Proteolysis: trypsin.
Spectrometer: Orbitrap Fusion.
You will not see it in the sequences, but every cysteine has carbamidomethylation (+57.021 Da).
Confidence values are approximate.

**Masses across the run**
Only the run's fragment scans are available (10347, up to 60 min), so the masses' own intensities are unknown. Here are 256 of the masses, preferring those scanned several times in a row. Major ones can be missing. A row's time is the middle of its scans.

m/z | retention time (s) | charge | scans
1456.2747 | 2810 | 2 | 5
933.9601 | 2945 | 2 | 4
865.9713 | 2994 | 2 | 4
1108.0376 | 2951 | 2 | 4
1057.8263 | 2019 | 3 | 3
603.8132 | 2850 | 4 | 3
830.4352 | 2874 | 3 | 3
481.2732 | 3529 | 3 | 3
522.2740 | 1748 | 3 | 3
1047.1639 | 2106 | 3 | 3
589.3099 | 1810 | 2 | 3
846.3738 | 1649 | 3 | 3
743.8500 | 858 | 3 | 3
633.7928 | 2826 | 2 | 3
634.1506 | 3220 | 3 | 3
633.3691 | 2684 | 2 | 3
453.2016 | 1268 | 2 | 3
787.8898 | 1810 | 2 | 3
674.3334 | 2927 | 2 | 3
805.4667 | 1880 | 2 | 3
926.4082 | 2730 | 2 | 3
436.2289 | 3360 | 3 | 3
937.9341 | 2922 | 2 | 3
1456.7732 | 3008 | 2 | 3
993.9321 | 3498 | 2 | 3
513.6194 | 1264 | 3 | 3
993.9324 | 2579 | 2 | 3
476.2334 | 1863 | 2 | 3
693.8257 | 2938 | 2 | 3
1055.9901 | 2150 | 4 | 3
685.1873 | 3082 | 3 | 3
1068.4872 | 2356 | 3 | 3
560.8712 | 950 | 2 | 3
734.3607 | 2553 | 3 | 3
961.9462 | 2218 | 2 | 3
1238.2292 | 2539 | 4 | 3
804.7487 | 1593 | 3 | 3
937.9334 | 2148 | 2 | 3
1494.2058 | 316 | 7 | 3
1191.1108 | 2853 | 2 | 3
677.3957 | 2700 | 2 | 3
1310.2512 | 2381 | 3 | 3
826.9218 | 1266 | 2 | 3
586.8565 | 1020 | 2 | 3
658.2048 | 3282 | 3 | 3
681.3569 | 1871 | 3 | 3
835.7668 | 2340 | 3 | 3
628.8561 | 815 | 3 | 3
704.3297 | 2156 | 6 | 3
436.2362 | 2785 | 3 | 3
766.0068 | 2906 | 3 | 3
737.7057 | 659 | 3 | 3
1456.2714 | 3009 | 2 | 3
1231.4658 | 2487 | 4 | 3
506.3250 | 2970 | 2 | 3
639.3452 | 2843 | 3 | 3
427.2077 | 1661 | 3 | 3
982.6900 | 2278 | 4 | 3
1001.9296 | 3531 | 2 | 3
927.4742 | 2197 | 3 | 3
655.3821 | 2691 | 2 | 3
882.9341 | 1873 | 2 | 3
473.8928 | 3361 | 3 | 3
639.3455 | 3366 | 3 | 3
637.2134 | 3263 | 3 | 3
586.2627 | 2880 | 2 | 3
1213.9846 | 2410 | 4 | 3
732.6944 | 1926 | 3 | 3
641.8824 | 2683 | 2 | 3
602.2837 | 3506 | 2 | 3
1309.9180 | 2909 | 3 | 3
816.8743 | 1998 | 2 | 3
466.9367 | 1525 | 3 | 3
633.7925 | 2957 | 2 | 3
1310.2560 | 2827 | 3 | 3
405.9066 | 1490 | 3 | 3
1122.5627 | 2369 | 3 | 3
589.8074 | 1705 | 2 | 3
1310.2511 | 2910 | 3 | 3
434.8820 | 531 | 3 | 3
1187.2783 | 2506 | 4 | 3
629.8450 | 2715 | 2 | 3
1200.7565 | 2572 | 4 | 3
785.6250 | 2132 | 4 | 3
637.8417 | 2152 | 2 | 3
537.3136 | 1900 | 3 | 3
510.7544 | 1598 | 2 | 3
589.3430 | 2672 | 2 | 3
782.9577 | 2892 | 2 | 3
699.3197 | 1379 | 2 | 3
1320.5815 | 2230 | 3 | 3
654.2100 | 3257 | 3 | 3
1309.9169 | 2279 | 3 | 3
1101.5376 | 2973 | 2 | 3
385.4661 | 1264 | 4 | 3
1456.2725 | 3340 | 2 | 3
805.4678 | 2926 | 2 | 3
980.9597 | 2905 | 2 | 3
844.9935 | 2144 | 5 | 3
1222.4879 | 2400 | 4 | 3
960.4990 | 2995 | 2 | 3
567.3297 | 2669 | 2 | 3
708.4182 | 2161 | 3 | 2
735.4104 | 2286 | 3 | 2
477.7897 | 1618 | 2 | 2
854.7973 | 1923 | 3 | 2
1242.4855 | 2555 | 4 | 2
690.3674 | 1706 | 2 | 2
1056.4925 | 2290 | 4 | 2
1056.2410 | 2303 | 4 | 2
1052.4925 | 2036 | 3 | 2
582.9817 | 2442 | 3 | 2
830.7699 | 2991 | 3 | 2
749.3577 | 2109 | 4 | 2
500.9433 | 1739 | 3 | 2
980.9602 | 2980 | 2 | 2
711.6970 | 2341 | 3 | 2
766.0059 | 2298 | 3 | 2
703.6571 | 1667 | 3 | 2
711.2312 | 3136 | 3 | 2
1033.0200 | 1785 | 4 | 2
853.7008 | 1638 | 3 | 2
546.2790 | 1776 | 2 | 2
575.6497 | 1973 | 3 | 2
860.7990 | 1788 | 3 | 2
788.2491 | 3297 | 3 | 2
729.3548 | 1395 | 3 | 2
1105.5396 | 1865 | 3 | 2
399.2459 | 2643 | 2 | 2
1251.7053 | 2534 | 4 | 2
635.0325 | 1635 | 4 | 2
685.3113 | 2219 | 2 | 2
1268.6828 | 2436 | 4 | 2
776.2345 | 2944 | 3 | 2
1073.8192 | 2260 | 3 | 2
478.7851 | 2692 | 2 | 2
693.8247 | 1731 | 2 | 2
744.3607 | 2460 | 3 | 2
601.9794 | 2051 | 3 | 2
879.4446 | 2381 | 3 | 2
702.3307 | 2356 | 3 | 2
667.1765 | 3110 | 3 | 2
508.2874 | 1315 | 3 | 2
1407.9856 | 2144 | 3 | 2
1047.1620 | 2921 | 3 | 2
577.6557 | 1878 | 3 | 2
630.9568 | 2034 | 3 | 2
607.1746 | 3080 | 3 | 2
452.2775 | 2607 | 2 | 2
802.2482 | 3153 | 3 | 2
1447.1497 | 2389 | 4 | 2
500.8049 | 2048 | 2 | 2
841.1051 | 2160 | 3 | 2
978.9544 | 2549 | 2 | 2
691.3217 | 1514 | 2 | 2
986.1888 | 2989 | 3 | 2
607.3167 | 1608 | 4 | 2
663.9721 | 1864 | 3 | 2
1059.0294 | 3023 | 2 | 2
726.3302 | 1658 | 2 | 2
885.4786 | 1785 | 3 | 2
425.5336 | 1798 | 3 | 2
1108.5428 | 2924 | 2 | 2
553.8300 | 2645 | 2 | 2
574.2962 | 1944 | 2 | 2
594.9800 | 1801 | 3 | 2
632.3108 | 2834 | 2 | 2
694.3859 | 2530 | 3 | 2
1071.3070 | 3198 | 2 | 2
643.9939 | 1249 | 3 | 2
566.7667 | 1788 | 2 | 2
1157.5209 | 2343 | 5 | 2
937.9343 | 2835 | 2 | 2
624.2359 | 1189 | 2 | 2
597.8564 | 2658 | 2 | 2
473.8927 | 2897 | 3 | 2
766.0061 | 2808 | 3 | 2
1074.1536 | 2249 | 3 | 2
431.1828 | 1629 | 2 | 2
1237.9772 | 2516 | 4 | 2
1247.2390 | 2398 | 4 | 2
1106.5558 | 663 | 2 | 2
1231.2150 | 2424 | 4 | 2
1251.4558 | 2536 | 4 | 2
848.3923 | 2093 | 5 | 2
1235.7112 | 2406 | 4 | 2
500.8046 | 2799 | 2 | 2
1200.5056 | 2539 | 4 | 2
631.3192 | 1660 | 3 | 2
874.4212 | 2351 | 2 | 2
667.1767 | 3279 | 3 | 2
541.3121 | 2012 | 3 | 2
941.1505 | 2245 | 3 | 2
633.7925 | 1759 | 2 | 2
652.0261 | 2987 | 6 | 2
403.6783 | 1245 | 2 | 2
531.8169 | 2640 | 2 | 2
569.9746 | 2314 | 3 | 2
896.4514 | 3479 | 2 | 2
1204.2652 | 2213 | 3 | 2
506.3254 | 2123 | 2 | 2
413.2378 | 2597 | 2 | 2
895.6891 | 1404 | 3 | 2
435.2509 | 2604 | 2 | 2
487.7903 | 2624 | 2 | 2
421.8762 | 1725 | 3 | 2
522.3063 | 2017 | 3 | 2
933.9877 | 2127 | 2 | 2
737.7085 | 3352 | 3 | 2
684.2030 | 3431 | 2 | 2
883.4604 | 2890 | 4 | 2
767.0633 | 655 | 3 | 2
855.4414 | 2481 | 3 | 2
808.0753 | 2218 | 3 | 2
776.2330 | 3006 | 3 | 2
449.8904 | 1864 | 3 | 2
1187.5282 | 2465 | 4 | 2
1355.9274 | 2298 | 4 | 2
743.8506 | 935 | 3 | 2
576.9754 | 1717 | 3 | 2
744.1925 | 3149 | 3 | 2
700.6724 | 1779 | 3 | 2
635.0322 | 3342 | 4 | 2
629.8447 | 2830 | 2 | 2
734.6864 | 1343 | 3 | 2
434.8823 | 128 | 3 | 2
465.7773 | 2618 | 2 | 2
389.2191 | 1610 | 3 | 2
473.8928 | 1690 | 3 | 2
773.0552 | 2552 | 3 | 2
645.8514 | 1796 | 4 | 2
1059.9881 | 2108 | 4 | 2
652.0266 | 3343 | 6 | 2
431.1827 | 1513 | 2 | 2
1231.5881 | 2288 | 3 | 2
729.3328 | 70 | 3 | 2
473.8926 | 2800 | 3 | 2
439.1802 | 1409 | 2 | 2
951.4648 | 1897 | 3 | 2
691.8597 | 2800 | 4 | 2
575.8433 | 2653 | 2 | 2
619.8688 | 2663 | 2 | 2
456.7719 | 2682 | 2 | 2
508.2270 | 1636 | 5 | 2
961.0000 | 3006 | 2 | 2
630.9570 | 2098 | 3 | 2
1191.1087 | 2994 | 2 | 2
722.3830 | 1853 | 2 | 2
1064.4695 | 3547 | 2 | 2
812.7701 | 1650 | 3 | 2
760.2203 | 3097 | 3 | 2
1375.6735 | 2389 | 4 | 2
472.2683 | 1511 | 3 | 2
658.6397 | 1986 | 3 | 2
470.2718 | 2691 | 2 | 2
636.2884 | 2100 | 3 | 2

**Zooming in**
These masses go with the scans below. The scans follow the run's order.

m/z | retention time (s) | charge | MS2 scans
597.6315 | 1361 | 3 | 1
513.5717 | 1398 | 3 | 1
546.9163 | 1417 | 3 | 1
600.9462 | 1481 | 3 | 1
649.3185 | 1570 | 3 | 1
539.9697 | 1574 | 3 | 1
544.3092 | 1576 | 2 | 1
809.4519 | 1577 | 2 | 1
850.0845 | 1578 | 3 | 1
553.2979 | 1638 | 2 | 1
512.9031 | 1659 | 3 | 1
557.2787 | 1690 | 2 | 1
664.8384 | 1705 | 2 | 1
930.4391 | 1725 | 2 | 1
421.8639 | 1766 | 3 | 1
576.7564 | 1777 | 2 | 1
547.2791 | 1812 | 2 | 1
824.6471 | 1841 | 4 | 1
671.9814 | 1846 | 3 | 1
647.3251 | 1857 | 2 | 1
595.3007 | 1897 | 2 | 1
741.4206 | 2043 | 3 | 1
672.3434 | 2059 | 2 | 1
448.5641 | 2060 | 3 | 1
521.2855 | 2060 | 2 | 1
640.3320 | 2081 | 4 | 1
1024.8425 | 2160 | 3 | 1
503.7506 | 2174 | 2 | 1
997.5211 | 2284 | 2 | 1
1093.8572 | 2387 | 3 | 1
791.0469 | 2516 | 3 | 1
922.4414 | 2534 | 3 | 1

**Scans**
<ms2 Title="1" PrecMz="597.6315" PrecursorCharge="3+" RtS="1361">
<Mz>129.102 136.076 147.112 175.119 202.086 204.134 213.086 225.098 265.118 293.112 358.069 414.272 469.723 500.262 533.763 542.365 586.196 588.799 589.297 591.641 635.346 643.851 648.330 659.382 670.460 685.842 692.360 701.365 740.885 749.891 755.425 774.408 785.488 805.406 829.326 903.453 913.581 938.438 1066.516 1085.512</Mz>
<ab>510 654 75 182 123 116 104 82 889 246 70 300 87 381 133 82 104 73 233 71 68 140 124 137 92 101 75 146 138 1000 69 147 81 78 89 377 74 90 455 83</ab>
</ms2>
Ions assigned: -
Top hit: none found

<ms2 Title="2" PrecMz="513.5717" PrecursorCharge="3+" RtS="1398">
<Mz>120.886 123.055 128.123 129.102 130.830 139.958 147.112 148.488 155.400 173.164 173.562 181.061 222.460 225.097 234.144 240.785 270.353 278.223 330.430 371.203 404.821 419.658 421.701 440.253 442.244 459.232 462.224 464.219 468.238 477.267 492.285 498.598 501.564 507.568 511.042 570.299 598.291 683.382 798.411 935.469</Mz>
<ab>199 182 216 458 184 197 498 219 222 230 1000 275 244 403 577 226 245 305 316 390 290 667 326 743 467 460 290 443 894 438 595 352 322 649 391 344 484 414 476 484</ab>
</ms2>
Ions assigned:
y1 +K 147.11
y2 +S 234.14
y3 +H 371.20
y4 +A 442.24
y5 +Q 570.30
y6 +L 683.38
y7 +D 798.41
y8 +H 935.47
y8^2 468.24
y1-H2O 129.10
y8-H2O^2 459.23
b7-H2O^2 419.66
p-H2O^3 507.57
Top hit: QDTCVHDLQAHSK - 99%

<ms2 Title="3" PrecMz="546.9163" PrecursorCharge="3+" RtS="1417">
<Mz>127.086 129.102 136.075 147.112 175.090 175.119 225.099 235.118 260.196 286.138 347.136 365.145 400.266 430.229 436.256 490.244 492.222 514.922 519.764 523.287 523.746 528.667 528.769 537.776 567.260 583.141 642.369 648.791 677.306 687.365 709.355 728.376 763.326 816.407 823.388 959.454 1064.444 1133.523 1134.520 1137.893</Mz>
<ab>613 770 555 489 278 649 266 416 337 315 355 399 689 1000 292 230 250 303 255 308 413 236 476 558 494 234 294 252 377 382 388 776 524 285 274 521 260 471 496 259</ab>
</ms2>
Ions assigned:
y1 +R 175.12
y3 +PK 400.27
y5 +NQ 642.37
y8 +SDD 959.45
y9^2 +S 523.75
y10 +S 1133.52
y10^2 567.26
y11^2 +Y 648.79
y12^2 +G 677.31
y14^2 +GD 763.33
b3 +IGD 286.14
immonium Y 136.08
y10 M+1 1134.52
Top hit: IGDGYSSSDDNQPKR - 99%

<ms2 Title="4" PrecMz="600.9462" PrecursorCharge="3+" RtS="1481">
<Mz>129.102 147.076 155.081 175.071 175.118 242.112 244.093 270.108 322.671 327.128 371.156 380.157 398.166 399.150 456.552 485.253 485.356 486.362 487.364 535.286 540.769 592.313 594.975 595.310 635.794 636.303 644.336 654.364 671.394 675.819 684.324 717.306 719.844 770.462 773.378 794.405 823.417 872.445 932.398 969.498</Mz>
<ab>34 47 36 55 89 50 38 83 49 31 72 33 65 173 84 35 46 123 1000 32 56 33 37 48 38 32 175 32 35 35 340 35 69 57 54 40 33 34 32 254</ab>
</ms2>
Ions assigned:
y1 +R 175.12
y5 644.34
y5^2 322.67
y6 +E 773.38
y7 +V 872.45
y8 +P 969.50
y8^2 485.25
y11^2 +GDE 635.79
y12^2 +P 684.32
y13^2 +A 719.84
b2 +SS 175.07
y9-H2O^2 540.77
b3-H2O 244.09
a2 147.08
int(PGD) 270.11
int(PGDE) 399.15
Top hit: SSSTAPGDEPVEPEKDR - 99%

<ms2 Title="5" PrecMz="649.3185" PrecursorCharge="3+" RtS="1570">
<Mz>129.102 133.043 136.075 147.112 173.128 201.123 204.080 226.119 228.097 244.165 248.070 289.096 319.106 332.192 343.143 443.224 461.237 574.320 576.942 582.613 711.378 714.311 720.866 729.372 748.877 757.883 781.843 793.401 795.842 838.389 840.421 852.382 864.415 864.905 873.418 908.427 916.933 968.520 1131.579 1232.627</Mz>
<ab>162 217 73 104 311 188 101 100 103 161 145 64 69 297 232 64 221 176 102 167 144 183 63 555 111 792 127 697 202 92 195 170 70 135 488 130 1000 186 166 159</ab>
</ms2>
Ions assigned:
y1 +K 147.11
y3 +GQ 332.19
y4 +E 461.24
y5 +L 574.32
y6 +H 711.38
y7 +E 840.42
y8 +K 968.52
y9 +Y 1131.58
y10 +T 1232.63
y12^2 +PQ 729.37
y13^2 +G 757.88
y14^2 +A 793.40
y15^2 +C 873.42
y15^3 582.61
y16^2 +S 916.93
b2 +IS 201.12
y1-H2O 129.10
y4-H2O 443.22
y12-NH3^2 720.87
y13-H2O^2 748.88
y15-H2O^2 864.42
y15-NH3^2 864.91
y16-NH3^2 908.43
b3-H2O 343.14
a2 173.13
int(PQ) 226.12
int(SC) 248.07
int(CAG) 289.10
int(SCA) 319.11
immonium C(cam) 133.04
immonium Y 136.08
Top hit: ISCAGPQTYKEHLEGQK - 99%

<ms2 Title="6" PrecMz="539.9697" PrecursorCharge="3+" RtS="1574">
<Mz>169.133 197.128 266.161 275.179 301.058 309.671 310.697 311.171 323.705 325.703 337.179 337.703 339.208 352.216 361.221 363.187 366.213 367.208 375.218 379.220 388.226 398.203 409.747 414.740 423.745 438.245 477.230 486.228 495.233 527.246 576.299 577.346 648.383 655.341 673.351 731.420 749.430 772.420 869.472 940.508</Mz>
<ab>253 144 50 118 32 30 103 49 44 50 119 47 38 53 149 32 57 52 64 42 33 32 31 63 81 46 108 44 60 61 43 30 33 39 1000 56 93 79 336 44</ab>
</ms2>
Ions assigned:
y3 +SEK 363.19
y4 +N 477.23
y5 +V 576.30
y6 +P 673.35
y6^2 337.18
y7 +V 772.42
y8 +P 869.47
y9 +A 940.51
b2 +HK 266.16
b3 +T 367.21
b5 +PI 577.35
b7 +TA 749.43
b7^2 375.22
b8^2 +P 423.75
y6-H2O 655.34
b7-H2O 731.42
b7-H2O^2 366.21
b8-H2O^2 414.74
int(PV-CO) 169.13
int(PV) 197.13
int(PVN) 311.17
int(PVNS) 398.20
int(PVNSE) 527.25
Top hit: HKTPITAPVPVNSEK - 99%

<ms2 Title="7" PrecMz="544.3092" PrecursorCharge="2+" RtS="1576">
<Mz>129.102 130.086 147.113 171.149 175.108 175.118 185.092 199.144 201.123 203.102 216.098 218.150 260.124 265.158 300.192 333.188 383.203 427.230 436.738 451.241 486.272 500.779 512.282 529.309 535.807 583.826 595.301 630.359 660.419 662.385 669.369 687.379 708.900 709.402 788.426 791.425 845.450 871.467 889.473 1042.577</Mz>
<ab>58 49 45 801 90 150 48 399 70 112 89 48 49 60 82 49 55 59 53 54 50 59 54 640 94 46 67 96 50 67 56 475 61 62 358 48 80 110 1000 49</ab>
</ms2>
Ions assigned:
y1 +R 175.12
y3 +TG 333.19
y5 +PV 529.31
y5^2 265.16
y6 +T 630.36
y7 +G 687.38
y8 +T 788.43
y9 +T 889.47
b2 +VV 199.14
b3 +T 300.19
y5-NH3 512.28
y7-H2O 669.37
y9-H2O 871.47
a2 171.15
int(TT-CO) 175.11
int(TT-H2O) 185.09
int(VT) 201.12
int(TT) 203.10
int(TTG) 260.12
Top hit: VVTTGTPVTGR - 99%

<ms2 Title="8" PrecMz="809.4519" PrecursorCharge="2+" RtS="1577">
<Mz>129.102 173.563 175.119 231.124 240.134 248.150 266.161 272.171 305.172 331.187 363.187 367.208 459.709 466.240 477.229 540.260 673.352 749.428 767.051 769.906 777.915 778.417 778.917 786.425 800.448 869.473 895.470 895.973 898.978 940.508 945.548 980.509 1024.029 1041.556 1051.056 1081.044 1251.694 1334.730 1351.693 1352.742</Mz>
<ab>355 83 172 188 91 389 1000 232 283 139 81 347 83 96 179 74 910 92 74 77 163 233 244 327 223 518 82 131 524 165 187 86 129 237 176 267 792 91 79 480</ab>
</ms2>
Same neutral mass as scan 6, at another charge and at about the same time. Recurring here: that scan's b2, b3, b7, y3, y4, y6, y8 and y9.
Ions assigned:
y3 +SEK 363.19
y4 +N 477.23
y6 +PV 673.35
y8 +PV 869.47
y9 +A 940.51
y10 +T 1041.56
y12 +PI 1251.69
y13 +T 1352.74
b2 +HK 266.16
b3 +T 367.21
b7 749.43
b9 +PV 945.55
y1-H2O 129.10
y13-H2O 1334.73
b2-H2O 248.15
p-H2O^2 800.45
Top hit: HKTPITAPVPVNSEK - 99%

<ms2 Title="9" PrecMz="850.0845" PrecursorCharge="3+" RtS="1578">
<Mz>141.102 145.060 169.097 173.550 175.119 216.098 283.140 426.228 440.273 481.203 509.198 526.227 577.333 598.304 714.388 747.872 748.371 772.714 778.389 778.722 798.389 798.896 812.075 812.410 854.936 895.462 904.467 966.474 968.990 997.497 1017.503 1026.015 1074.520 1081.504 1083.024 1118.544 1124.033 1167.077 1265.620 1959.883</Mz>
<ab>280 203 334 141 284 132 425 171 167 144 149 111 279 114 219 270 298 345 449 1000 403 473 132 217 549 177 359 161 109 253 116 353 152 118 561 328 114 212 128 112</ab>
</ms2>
Ions assigned: -
Top hit: unknown

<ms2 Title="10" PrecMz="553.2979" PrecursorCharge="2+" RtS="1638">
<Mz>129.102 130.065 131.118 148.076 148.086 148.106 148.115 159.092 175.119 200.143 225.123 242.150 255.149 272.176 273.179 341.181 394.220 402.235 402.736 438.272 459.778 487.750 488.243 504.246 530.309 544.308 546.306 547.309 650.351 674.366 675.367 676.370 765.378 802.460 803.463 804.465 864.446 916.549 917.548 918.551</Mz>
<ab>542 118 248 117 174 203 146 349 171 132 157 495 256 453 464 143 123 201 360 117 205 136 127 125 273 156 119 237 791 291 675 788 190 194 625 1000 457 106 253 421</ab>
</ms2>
Ions assigned:
y3 +KYK 438.27
y5 +PD 650.35
y6 +D 765.38
y7 +V 864.45
b2 +LQ 242.15
y1-H2O 129.10
y8-H2O^2 487.75
y8-NH3^2 488.24
b2-NH3 225.12
int(PDK) 341.18
int(PDKY) 504.25
Top hit: LQVDPDKYK - 99%

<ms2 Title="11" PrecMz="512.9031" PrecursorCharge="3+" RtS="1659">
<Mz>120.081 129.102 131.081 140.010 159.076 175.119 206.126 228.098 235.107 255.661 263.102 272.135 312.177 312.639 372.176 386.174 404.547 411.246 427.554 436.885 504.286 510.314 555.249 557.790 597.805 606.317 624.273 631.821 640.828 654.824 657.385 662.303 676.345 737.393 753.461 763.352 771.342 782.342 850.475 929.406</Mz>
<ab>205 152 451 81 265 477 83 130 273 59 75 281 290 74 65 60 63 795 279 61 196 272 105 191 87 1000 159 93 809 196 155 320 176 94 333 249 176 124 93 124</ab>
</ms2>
Ions assigned:
y1 +R 175.12
y2 +H 312.18
y3 +V 411.25
y3^2 206.13
y4 +V 510.31
y4^2 255.66
y5 +F 657.39
y9^2 557.79
y10^2 +P 606.32
y10^3 404.55
b2 +SA 159.08
y10-NH3^2 597.81
y11-H3PO4^2 640.83
y12-H3PO4^2 676.35
b3-H3PO4 228.10
b8-H3PO4 782.34
b9-H3PO4 929.41
a2 131.08
int(DF-CO) 235.11
int(DF) 263.10
int(RD) 272.14
int(PARDD) 555.25
immonium F 120.08
Top hit: SAS(ph)PARDDFVVHR - 99%

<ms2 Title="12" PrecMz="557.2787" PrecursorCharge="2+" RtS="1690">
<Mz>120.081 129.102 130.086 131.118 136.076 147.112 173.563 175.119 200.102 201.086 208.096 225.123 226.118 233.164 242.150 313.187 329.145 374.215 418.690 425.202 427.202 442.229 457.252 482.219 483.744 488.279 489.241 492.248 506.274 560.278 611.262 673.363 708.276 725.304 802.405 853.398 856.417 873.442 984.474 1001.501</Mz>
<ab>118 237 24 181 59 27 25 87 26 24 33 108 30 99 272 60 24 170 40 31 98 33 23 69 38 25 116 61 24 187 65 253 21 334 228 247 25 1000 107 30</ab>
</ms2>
Ions assigned:
y1 +R 175.12
y3 +FC 482.22
y4 +E 611.26
y5 +N 725.30
y6 +K 853.40
y6^2 427.20
y7^2 +L 483.74
y5-NH3 708.28
y6-NH3^2 418.69
a2 233.16
immonium F 120.08
Top hit: FLKNEFCR - 99%

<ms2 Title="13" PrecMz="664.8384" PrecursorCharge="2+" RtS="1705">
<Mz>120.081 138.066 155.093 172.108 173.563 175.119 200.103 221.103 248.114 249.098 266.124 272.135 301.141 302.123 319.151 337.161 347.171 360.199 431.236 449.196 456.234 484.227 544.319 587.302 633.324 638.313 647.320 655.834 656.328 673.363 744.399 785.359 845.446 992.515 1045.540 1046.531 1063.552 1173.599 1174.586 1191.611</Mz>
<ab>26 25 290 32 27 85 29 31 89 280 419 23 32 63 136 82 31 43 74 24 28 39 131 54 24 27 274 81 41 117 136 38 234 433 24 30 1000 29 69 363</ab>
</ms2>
Ions assigned:
y1 +R 175.12
y3 +AN 360.20
y4 +A 431.24
y5 +L 544.32
y6 +E 673.36
y7 +A 744.40
y8 +T 845.45
y9 +F 992.52
y10 +A 1063.55
y11 +Q 1191.61
b2 +HQ 266.12
b3 +A 337.16
b4 +F 484.23
b7 +TAE 785.36
y2-NH3 272.14
y10-H2O 1045.54
y10-NH3 1046.53
y11-H2O 1173.60
y11-NH3 1174.59
y11-H2O^2 587.30
b2-H2O 248.11
b2-NH3 249.10
b3-H2O 319.15
a4 456.23
p-H2O^2 655.83
int(QA-CO) 172.11
int(QA) 200.10
int(QAF) 347.17
immonium F 120.08
Top hit: HQAFTAELAANR - 99%

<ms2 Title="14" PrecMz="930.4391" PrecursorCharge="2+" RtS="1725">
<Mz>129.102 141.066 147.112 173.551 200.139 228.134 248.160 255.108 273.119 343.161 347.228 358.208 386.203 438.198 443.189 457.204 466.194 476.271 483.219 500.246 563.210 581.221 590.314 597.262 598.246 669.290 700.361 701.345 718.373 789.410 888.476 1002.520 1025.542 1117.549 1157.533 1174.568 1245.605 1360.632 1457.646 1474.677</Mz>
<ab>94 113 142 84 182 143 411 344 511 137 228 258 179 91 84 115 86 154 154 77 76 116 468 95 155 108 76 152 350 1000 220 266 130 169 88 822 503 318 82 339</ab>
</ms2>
Ions assigned:
y1 +K 147.11
y2 +T 248.16
y3 +V 347.23
y4 +E 476.27
y5 +N 590.31
y6 +Q 718.37
y7 +A 789.41
y8 +V 888.48
y9 +N 1002.52
y10 +D 1117.55
y11 +G 1174.57
y12 +A 1245.61
y13 +D 1360.63
y14 +N 1474.68
b3 +GTN 273.12
b4 +L 386.20
b5 +N 500.25
y1-H2O 129.10
y6-H2O 700.36
y6-NH3 701.35
y11-NH3 1157.53
y14-NH3 1457.65
b2-H2O 141.07
b3-H2O 255.11
b5-NH3 483.22
b6-H2O 597.26
b6-NH3 598.25
b7-NH3 669.29
a4 358.21
int(NL-CO) 200.14
int(NL) 228.13
int(LND) 343.16
int(AQNE) 443.19
int(NLND) 457.20
Top hit: GTNLNDAGDNVAQNEVTK - 99%

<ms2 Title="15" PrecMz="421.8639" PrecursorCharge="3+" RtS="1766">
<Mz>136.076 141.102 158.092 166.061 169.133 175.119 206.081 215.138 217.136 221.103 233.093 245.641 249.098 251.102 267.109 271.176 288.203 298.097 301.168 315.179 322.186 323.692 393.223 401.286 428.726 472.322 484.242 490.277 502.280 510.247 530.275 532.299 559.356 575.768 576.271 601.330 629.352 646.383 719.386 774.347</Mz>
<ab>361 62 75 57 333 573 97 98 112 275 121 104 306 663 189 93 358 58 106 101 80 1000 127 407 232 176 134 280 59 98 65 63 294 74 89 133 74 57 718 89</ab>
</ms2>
Ions assigned:
y1 +R 175.12
y2 +L 288.20
y3 +L 401.29
y4 +A 472.32
y5 +S 559.36
y6 +C 719.39
y7^2 +H 428.73
y1-NH3 158.09
y2-NH3 271.18
y8-H2O^2 484.24
a2 251.10
int(EH-H2O) 249.10
int(EH) 267.11
int(HC) 298.10
immonium Y 136.08
Top hit: DYEHCSALLR - 99%

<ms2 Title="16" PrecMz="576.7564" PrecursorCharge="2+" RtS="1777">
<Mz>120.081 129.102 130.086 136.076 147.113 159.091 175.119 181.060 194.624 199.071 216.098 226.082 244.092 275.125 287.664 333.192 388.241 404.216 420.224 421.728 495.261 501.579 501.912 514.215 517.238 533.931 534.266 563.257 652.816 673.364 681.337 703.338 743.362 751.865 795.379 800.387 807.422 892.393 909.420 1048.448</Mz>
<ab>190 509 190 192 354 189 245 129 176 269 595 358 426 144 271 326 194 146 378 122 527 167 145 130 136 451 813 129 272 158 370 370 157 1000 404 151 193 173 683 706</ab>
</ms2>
Ions assigned:
y1 +K 147.11
y2 +W 333.19
y3 +S 420.22
y4 +N 534.27
y5 +F 681.34
y6 +N 795.38
y7 +N 909.42
b2 +NE 244.09
y1-H2O 129.10
y1-NH3 130.09
y4-NH3 517.24
y7-NH3 892.39
b2-H2O 226.08
a2 216.10
immonium F 120.08
immonium W 159.09
Top hit: NENNFNSWK - 99%

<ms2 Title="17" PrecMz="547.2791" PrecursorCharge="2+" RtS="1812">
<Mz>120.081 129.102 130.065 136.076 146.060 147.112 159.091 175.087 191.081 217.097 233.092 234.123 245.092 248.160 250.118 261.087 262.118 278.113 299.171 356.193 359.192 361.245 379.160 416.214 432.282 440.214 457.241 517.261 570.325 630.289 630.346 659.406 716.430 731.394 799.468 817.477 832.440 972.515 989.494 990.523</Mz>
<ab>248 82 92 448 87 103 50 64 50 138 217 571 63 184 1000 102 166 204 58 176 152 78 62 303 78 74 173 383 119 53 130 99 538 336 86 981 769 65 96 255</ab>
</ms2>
Ions assigned:
y1 +K 147.11
y3 +PD 359.19
y4 +G 416.21
y5 +T 517.26
y6 +I 630.35
y7 +T 731.39
y8 +T 832.44
b2 +NF 262.12
y1-H2O 129.10
b2-NH3 245.09
a2 234.12
immonium F 120.08
Top hit: NFTTITGPDK - 99%
Apparently also in the isolation window: NYTGINAITK/2 at m/z 547.80, with y2 248.16, b2 278.11, y3 361.25, b3 379.16, y4 432.28, y6 659.41, y7 716.43, y8 817.48

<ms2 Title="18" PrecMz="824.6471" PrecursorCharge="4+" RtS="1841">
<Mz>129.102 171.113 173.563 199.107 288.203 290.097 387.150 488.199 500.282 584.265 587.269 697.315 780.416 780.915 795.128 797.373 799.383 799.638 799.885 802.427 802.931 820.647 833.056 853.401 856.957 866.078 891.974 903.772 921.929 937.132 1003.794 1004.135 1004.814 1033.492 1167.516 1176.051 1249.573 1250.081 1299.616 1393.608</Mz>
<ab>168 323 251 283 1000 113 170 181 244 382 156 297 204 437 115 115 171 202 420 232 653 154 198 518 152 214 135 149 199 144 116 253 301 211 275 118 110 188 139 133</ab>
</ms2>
Ions assigned:
y2 +LR 288.20
y4 +PD 500.28
y6 +CH 797.37
y10 1167.52
y10^2 584.27
y12 +PE 1393.61
y12^2 697.32
y15^2 +PSK 853.40
y16^2 +H 921.93
y21^3 833.06
y22^3 +V 866.08
y23^3 +L 903.77
y28^4 799.38
b2 +TP 199.11
b5 +SSD 488.20
b6 +V 587.27
a2 171.11
int(SSD) 290.10
int(PSSD) 387.15
y28^4 M+1 799.64
y28^4 M+2 799.89
Top hit: TPSSDVLVFDYTKHPSKPEPSGECHPDLR - 90%

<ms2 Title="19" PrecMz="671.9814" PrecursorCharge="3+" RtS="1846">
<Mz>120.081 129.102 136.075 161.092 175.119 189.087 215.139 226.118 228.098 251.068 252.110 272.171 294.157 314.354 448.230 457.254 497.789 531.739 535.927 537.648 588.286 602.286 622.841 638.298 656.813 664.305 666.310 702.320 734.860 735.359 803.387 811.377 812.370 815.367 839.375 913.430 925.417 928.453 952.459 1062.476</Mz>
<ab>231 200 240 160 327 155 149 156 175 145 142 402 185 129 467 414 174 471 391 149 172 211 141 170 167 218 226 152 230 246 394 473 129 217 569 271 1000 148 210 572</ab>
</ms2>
Ions assigned:
y1 +R 175.12
y3 +SW 448.23
y5 +TD 664.31
y6 +F 811.38
y7 +N 925.42
y8 +H 1062.48
y8^2 531.74
y9^2 +I 588.29
y10^2 +H 656.81
y12^2 +GV 734.86
y13^2 +H 803.39
y15^2 +GY 913.43
y16^3 +S 638.30
b2 +TS 189.09
b7 702.32
b8 +H 839.38
b9 +I 952.46
b11^2 +HN 602.29
b3-H2O 228.10
a2 161.09
p-NH3^3 666.31
int(HN) 252.11
int(HGV) 294.16
immonium F 120.08
immonium Y 136.08
y12^2 M+1 735.36
Top hit: TSGYHGVHIHNFTDSWR - 99%

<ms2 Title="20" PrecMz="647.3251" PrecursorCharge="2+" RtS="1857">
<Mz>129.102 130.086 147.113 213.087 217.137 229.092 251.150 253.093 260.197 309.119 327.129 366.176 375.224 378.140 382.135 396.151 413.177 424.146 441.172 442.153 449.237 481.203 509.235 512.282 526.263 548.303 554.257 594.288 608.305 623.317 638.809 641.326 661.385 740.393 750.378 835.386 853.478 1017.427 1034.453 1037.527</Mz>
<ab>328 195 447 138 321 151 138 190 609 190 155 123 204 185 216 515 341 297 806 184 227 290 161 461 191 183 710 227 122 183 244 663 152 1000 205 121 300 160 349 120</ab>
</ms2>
Ions assigned:
y1 +K 147.11
y2 +L 260.20
y3 +D 375.22
y4 +H 512.28
y5 +E 641.33
y6 +V 740.39
y7 +L 853.48
b2 +(pyro)-QT 213.09
b3 +N 327.13
b4 +N 441.17
b5 +L 554.26
b9 1034.45
y1-H2O 129.10
y1-NH3 130.09
y5-H2O 623.32
b3-H2O 309.12
b4-NH3 424.15
b9-NH3 1017.43
a4 413.18
a5 526.26
p-NH3^2 638.81
int(NN) 229.09
int(HD) 253.09
int(VEH) 366.18
int(EHD) 382.14
int(VEHD) 481.20
Top hit: (pyro)-QTNNLVEHDLK - 99%

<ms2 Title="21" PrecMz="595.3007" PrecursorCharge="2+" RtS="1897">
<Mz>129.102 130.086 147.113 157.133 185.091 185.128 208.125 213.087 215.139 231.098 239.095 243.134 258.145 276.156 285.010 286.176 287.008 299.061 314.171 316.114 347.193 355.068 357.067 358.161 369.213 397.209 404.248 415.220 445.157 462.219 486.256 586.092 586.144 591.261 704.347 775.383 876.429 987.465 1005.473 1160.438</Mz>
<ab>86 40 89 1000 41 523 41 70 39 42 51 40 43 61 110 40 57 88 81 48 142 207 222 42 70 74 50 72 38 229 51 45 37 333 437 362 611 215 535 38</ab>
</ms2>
Ions assigned:
y1 +K 147.11
y2 +E 276.16
y3 +A 347.19
y4 +D 462.22
y5 +E 591.26
y6 +I 704.35
y7 +A 775.38
y8 +T 876.43
y9 +E 1005.47
b2 +AL 185.13
b3 +E 314.17
b4 +T 415.22
b5 +A 486.26
y1-H2O 129.10
y1-NH3 130.09
y2-H2O 258.15
y9-H2O 987.47
b4-H2O 397.21
a2 157.13
a3 286.18
int(ET-H2O) 213.09
int(LE-CO) 215.14
int(ET) 231.10
int(LE) 243.13
int(EDA) 316.11
int(IED) 358.16
int(EDAE) 445.16
Top hit: ALETAIEDAEK - 99%

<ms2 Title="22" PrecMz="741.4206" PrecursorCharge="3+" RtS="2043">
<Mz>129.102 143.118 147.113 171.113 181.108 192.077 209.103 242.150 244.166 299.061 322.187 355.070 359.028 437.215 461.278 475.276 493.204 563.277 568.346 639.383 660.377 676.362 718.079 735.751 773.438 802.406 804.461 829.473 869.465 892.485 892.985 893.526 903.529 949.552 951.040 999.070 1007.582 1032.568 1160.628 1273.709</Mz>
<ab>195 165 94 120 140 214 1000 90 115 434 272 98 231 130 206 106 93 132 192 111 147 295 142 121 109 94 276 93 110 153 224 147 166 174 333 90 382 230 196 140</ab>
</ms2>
Ions assigned:
y1 +K 147.11
y5 563.28
y6 +L 676.36
y7 +K 804.46
y8 +V 903.53
y9 +E 1032.57
y10 +Q 1160.63
y11 +L 1273.71
y15^2 829.47
y16^2 +K 893.53
y17^2 +D 951.04
y18^2 +I 1007.58
b2 +AH 209.10
b3 +I 322.19
b4 +D 437.22
b9 949.55
b9^2 475.28
b12^2 +LQE 660.38
y1-H2O 129.10
y18-NH3^2 999.07
a2 181.11
p-NH3^3 735.75
int(GI-CO) 143.12
int(GI) 171.11
int(LQ) 242.15
Top hit: AHIDKLTGILQEVKLQNSSK - 99%

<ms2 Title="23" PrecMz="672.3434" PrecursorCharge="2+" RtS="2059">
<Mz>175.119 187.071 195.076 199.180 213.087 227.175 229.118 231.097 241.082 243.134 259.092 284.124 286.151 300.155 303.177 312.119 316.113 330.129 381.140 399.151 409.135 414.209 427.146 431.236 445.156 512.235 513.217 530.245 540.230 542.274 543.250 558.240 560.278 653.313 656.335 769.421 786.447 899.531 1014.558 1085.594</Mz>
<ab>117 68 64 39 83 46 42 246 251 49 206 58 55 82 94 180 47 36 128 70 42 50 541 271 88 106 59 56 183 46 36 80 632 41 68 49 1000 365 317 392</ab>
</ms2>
Ions assigned:
y1 +R 175.12
y2 +Q 303.18
y3 +Q 431.24
y4 +E 560.28
y6 +LL 786.45
y7 +L 899.53
y8 +D 1014.56
y9 +A 1085.59
b2 +EE 259.09
b3 +A 330.13
b4 +D 445.16
b5 +L 558.24
y2-NH3 286.15
y3-NH3 414.21
y4-NH3 543.25
y5-NH3 656.34
y6-NH3 769.42
b2-H2O 241.08
b3-H2O 312.12
b4-H2O 427.15
b5-H2O 540.23
b6-H2O 653.31
a2 231.10
a5 530.25
int(AD) 187.07
int(LL-CO) 199.18
int(LL) 227.18
int(DL) 229.12
int(LE) 243.13
int(ADL) 300.16
int(EAD) 316.11
Top hit: EEADLLLEQQR - 99%

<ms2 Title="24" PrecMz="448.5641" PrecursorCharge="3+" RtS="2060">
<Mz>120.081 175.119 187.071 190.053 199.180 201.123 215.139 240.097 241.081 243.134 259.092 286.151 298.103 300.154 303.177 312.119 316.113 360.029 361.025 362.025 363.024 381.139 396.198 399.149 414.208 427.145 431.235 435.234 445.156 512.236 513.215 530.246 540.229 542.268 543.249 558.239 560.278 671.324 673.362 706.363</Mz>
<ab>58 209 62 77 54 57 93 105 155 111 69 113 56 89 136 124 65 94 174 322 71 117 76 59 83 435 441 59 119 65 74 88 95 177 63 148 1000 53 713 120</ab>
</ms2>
Same neutral mass as scan 23, at another charge and at about the same time. Shared peaks include that scan's b2, b4, b5, y1, y2, y3 and y4.
Ions assigned:
y1 +R 175.12
y2 +Q 303.18
y3 +Q 431.24
y4 +E 560.28
y5 +L 673.36
b2 +EE 259.09
b4 +AD 445.16
b5 +L 558.24
b6 +L 671.32
y2-NH3 286.15
y3-NH3 414.21
y4-H2O 542.27
y4-NH3 543.25
b2-H2O 241.08
b3-H2O 312.12
b4-H2O 427.15
b5-H2O 540.23
a5 530.25
int(AD) 187.07
int(LE-CO) 215.14
int(LE) 243.13
int(EAD-H2O) 298.10
int(ADL) 300.15
int(EAD) 316.11
Top hit: EEADLLLEQQR - 99%

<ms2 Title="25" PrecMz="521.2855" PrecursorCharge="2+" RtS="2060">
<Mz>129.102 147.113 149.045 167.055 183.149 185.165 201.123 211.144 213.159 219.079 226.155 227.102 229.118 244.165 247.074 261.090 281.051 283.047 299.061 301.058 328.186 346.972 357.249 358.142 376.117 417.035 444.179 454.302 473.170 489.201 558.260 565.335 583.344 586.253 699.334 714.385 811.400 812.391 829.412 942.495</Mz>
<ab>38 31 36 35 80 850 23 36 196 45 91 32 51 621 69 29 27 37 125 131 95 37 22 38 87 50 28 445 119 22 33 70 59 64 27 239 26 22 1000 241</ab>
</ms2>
Ions assigned:
y1 +K 147.11
y2 +P 244.17
y3 +L 357.25
y4 +P 454.30
y5 +E 583.34
y6 +M 714.39
y7 +D 829.41
y8 +L 942.50
b2 +VL 213.16
b3 +D 328.19
y1-H2O 129.10
y2-H2O 226.16
y5-H2O 565.34
y7-H2O 811.40
y7-NH3 812.39
a2 185.17
int(PL-CO) 183.15
int(LD-CO) 201.12
int(PL) 211.14
int(DM-CO) 219.08
int(EP) 227.10
int(LD) 229.12
int(DM) 247.07
int(ME) 261.09
int(MEP) 358.14
int(DME) 376.12
int(DMEP) 473.17
int(LDME) 489.20
Top hit: VLDMEPLPK - 99%

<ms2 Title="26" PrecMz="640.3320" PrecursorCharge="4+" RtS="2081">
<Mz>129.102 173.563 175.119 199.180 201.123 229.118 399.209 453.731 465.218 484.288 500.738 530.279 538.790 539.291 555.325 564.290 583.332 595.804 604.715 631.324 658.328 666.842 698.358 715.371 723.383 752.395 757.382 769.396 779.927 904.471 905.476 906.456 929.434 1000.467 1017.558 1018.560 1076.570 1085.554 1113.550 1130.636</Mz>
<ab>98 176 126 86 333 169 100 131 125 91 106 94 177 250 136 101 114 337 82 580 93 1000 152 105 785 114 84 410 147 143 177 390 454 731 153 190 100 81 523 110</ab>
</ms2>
Ions assigned:
y1 +R 175.12
y3 +SH 399.21
y5 +AL 583.33
y6 +D 698.36
y7 +A 769.40
y8 +H 906.46
y8^2 453.73
y11^2 +GNL 595.80
y12^2 +A 631.32
y13^2 +A 666.84
y14^2 +L 723.38
y15^2 +L 779.93
b4 484.29
b5 +A 555.33
b7 +SD 757.38
b9 +GD 929.43
b9^2 465.22
b10 +A 1000.47
b10^2 500.74
b11 +L 1113.55
y13-NH3^2 658.33
y22-H2O^2 1085.55
int(LS) 201.12
int(DL) 229.12
Top hit: VRDLASDGDALLAAGNLHADALSHR - 99%

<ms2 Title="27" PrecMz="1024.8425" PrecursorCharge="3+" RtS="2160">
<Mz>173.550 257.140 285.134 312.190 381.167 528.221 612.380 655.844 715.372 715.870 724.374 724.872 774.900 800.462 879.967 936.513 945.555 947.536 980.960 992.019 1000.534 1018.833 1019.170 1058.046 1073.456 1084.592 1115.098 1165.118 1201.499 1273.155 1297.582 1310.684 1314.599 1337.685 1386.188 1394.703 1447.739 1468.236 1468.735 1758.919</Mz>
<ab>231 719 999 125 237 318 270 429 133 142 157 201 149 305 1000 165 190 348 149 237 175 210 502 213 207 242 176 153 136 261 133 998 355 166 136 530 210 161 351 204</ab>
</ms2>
Ions assigned:
y6 612.38
y8 +ST 800.46
y9 +F 947.54
y10 +H 1084.59
y12 +PE 1310.68
y12^2 655.84
y13 +H 1447.74
y13^2 724.37
y14^2 +T 774.90
y16 +PL 1758.92
y16^2 879.97
y17^2 +L 936.51
y18^2 +Q 1000.53
y19^2 +D 1058.05
y21^2 +TL 1165.12
y23^2 +SE 1273.16
y24^2 +E 1337.69
y25^2 +N 1394.70
y26^2 +F 1468.24
b2 +HF 285.13
b4 +NE 528.22
b9 1073.46
b10 +Q 1201.50
b11 +L 1314.60
y13-H2O^2 715.37
y13-NH3^2 715.87
y18-NH3^2 992.02
y25-NH3^2 1386.19
b3-H2O 381.17
b11-NH3 1297.58
a2 257.14
p-H2O^3 1018.83
p-NH3^3 1019.17
int(PLT) 312.19
y13^2 M+1 724.87
y26^2 M+1 1468.74
Top hit: HFNESETLDQLPLTHPEHFSTPVIAGR - 99%

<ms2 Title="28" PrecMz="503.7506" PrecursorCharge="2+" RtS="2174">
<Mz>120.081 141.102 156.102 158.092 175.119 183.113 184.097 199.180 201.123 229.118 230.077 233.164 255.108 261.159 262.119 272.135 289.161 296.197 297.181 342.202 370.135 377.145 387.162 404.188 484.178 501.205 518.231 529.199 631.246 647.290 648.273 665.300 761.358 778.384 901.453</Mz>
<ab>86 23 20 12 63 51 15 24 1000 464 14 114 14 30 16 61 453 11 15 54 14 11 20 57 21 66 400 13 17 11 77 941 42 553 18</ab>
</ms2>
Ions assigned:
y1 +R 175.12
y2 +N 289.16
y3 +D 404.19
y4 +N 518.23
y5 +F 665.30
y6 +L 778.38
b2 +DL 229.12
b3 +L 342.20
y1-NH3 158.09
y2-NH3 272.14
y3-NH3 387.16
y4-NH3 501.21
y5-H2O 647.29
y5-NH3 648.27
y6-NH3 761.36
a2 201.12
int(ND) 230.08
int(LF-CO) 233.16
int(LF) 261.16
int(FN) 262.12
int(FND) 377.15
immonium F 120.08
Top hit: DLLFNDNR - 99%

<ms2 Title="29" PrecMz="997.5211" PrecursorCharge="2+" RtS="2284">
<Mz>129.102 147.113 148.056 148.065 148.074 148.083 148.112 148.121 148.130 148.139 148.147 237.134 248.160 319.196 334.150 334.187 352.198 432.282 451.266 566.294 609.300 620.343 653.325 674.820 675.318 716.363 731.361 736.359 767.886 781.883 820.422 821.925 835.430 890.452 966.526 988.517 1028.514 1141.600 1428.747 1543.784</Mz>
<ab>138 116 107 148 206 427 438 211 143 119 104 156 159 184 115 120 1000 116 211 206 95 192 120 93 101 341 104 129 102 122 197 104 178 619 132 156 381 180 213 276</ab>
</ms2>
Ions assigned:
y1 +K 147.11
y2 +T 248.16
y3 +A 319.20
y4 +L 432.28
y6 +GM 620.34
y8 +AE 820.42
y10 +HA 1028.51
y11 +L 1141.60
y14 +STV 1428.75
y15 +D 1543.78
y16^2 +V 821.93
y17^2 +H 890.45
b3 +TIH 352.20
b4 +V 451.27
b5 +D 566.29
b6 +S 653.33
b9 +TVL 966.53
b14^2 716.36
b15^2 +M 781.88
y1-H2O 129.10
b3-H2O 334.19
b7-H2O 736.36
b8-H2O 835.43
p-H2O^2 988.52
int(HV) 237.13
Top hit: TIHVDSTVLHAAEGMLATK - 99%

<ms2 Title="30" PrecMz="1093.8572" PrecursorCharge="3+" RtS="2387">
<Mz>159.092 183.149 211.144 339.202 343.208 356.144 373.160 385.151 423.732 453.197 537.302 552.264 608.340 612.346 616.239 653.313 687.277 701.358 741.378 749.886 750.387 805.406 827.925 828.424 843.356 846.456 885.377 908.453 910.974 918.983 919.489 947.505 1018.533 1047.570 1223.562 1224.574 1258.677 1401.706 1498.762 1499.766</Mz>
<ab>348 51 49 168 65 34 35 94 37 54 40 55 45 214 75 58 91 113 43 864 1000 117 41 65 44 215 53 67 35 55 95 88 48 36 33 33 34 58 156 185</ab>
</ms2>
Ions assigned:
y3 +PAR 343.21
y6 +PAT 612.35
y8 +PH 846.46
y8^2 423.73
y9 +T 947.51
y13 1401.71
y13^2 701.36
y14 +P 1498.76
y14^2 749.89
y17^2 +PLQ 918.98
y14-NH3^2 741.38
y15-NH3^2 805.41
int(PL-CO) 183.15
int(PL) 211.14
int(PLQ) 339.20
int(PEE) 356.14
int(PPEE) 453.20
int(PTPLQ) 537.30
int(PPEEV) 552.26
int(PPEEVT) 653.31
immonium W 159.09
y14^2 M+1 750.39
y17^2 M+1 919.49
y14 M+1 1499.77
Top hit: RESWPGMGSGEAPTPLQPPEEVTPHPATPAR - 60% / anything else - 40%

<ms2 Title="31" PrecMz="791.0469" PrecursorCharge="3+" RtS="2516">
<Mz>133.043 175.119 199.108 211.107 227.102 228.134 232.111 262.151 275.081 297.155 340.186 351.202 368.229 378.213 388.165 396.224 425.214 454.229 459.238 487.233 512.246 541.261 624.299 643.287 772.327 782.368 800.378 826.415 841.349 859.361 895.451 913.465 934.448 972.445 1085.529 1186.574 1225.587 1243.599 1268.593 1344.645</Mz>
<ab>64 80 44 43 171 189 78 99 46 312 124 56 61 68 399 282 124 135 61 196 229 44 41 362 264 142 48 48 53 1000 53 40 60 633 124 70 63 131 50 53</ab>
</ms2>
Ions assigned:
y1 +R 175.12
y2 +S 262.15
y3 +Y 425.21
y4 +S 512.25
y5 +M 643.29
y6 +E 772.33
y7 +S 859.36
y8 +L 972.45
y9 +L 1085.53
y10 +T 1186.57
y11 +G 1243.60
y12 +T 1344.65
b2 +LN 228.13
b3 +C 388.17
b4 +V 487.23
b7 +PEL 826.42
y7-H2O 841.35
y11-H2O 1225.59
y17-NH3^2 934.45
b2-NH3 211.11
b12-H2O 1268.59
a4 459.24
int(PE-CO) 199.11
int(PE) 227.10
int(NC) 275.08
int(PEL) 340.19
int(PELN) 454.23
int(PELNS) 541.26
immonium C(cam) 133.04
Top hit: LNCVPELNSTGTLLSEMSYSR - 99%

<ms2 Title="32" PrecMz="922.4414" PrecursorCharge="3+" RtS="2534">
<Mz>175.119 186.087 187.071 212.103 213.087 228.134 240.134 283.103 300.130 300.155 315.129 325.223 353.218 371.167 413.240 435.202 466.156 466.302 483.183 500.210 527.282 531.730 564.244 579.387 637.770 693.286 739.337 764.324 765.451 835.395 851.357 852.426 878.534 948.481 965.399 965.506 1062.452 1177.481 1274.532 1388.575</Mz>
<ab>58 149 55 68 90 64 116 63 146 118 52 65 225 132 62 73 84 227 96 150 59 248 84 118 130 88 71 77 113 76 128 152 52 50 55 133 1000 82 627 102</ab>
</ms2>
Ions assigned:
y1 +R 175.12
y3 +ME 435.20
y4 +E 564.24
y5 +E 693.29
y6 +A 764.32
y7 +S 851.36
y8 +N 965.40
y9 +P 1062.45
y9^2 531.73
y10 +D 1177.48
y11 +P 1274.53
y11^2 637.77
y12 +N 1388.58
b2 +AN 186.09
b3 +N 300.13
b4 +A 371.17
b5 +E 500.21
b8 +PAA 739.34
b9 +L 852.43
b10 +I 965.51
b3-NH3 283.10
b5-NH3 483.18
b9-NH3 835.40
b10-NH3 948.48
int(GE) 187.07
int(NP) 212.10
int(PD) 213.09
int(LN) 228.13
int(PAA) 240.13
int(IGE) 300.16
int(NAE) 315.13
int(PAAL) 353.22
int(IIGE) 413.24
int(PAALI) 466.30
int(PAALII) 579.39
Top hit: ANNAEPAALIIGELNPDPNSAEEMER - 99%

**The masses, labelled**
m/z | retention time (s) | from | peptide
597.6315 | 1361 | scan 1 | no label
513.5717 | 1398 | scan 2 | QDTCVHDLQAHSK
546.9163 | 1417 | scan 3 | IGDGYSSSDDNQPKR
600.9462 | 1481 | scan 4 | SSSTAPGDEPVEPEKDR
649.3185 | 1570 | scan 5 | ISCAGPQTYKEHLEGQK
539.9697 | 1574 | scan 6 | HKTPITAPVPVNSEK
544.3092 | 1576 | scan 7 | VVTTGTPVTGR
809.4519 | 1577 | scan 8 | HKTPITAPVPVNSEK
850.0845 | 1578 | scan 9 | no label
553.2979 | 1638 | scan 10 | LQVDPDKYK
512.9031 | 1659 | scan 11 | SAS(ph)PARDDFVVHR
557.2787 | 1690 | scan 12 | FLKNEFCR
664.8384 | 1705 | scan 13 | HQAFTAELAANR
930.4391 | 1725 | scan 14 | GTNLNDAGDNVAQNEVTK
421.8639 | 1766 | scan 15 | DYEHCSALLR
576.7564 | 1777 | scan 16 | NENNFNSWK
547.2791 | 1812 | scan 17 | NFTTITGPDK
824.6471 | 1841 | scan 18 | TPSSDVLVFDYTKHPSKPEPSGECHPDLR
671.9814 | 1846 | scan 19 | TSGYHGVHIHNFTDSWR
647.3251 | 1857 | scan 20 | (pyro)-QTNNLVEHDLK
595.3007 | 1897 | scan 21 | ALETAIEDAEK
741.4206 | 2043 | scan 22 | AHIDKLTGILQEVKLQNSSK
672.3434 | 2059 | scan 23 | EEADLLLEQQR
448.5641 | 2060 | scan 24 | EEADLLLEQQR
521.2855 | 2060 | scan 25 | VLDMEPLPK
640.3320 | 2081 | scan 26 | VRDLASDGDALLAAGNLHADALSHR
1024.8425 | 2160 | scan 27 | HFNESETLDQLPLTHPEHFSTPVIAGR
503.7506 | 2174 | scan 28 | DLLFNDNR
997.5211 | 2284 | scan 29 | TIHVDSTVLHAAEGMLATK
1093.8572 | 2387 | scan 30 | RESWPGMGSGEAPTPLQPPEEVTPHPATPAR (uncertain)
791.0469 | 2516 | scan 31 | LNCVPELNSTGTLLSEMSYSR
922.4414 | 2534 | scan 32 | ANNAEPAALIIGELNPDPNSAEEMER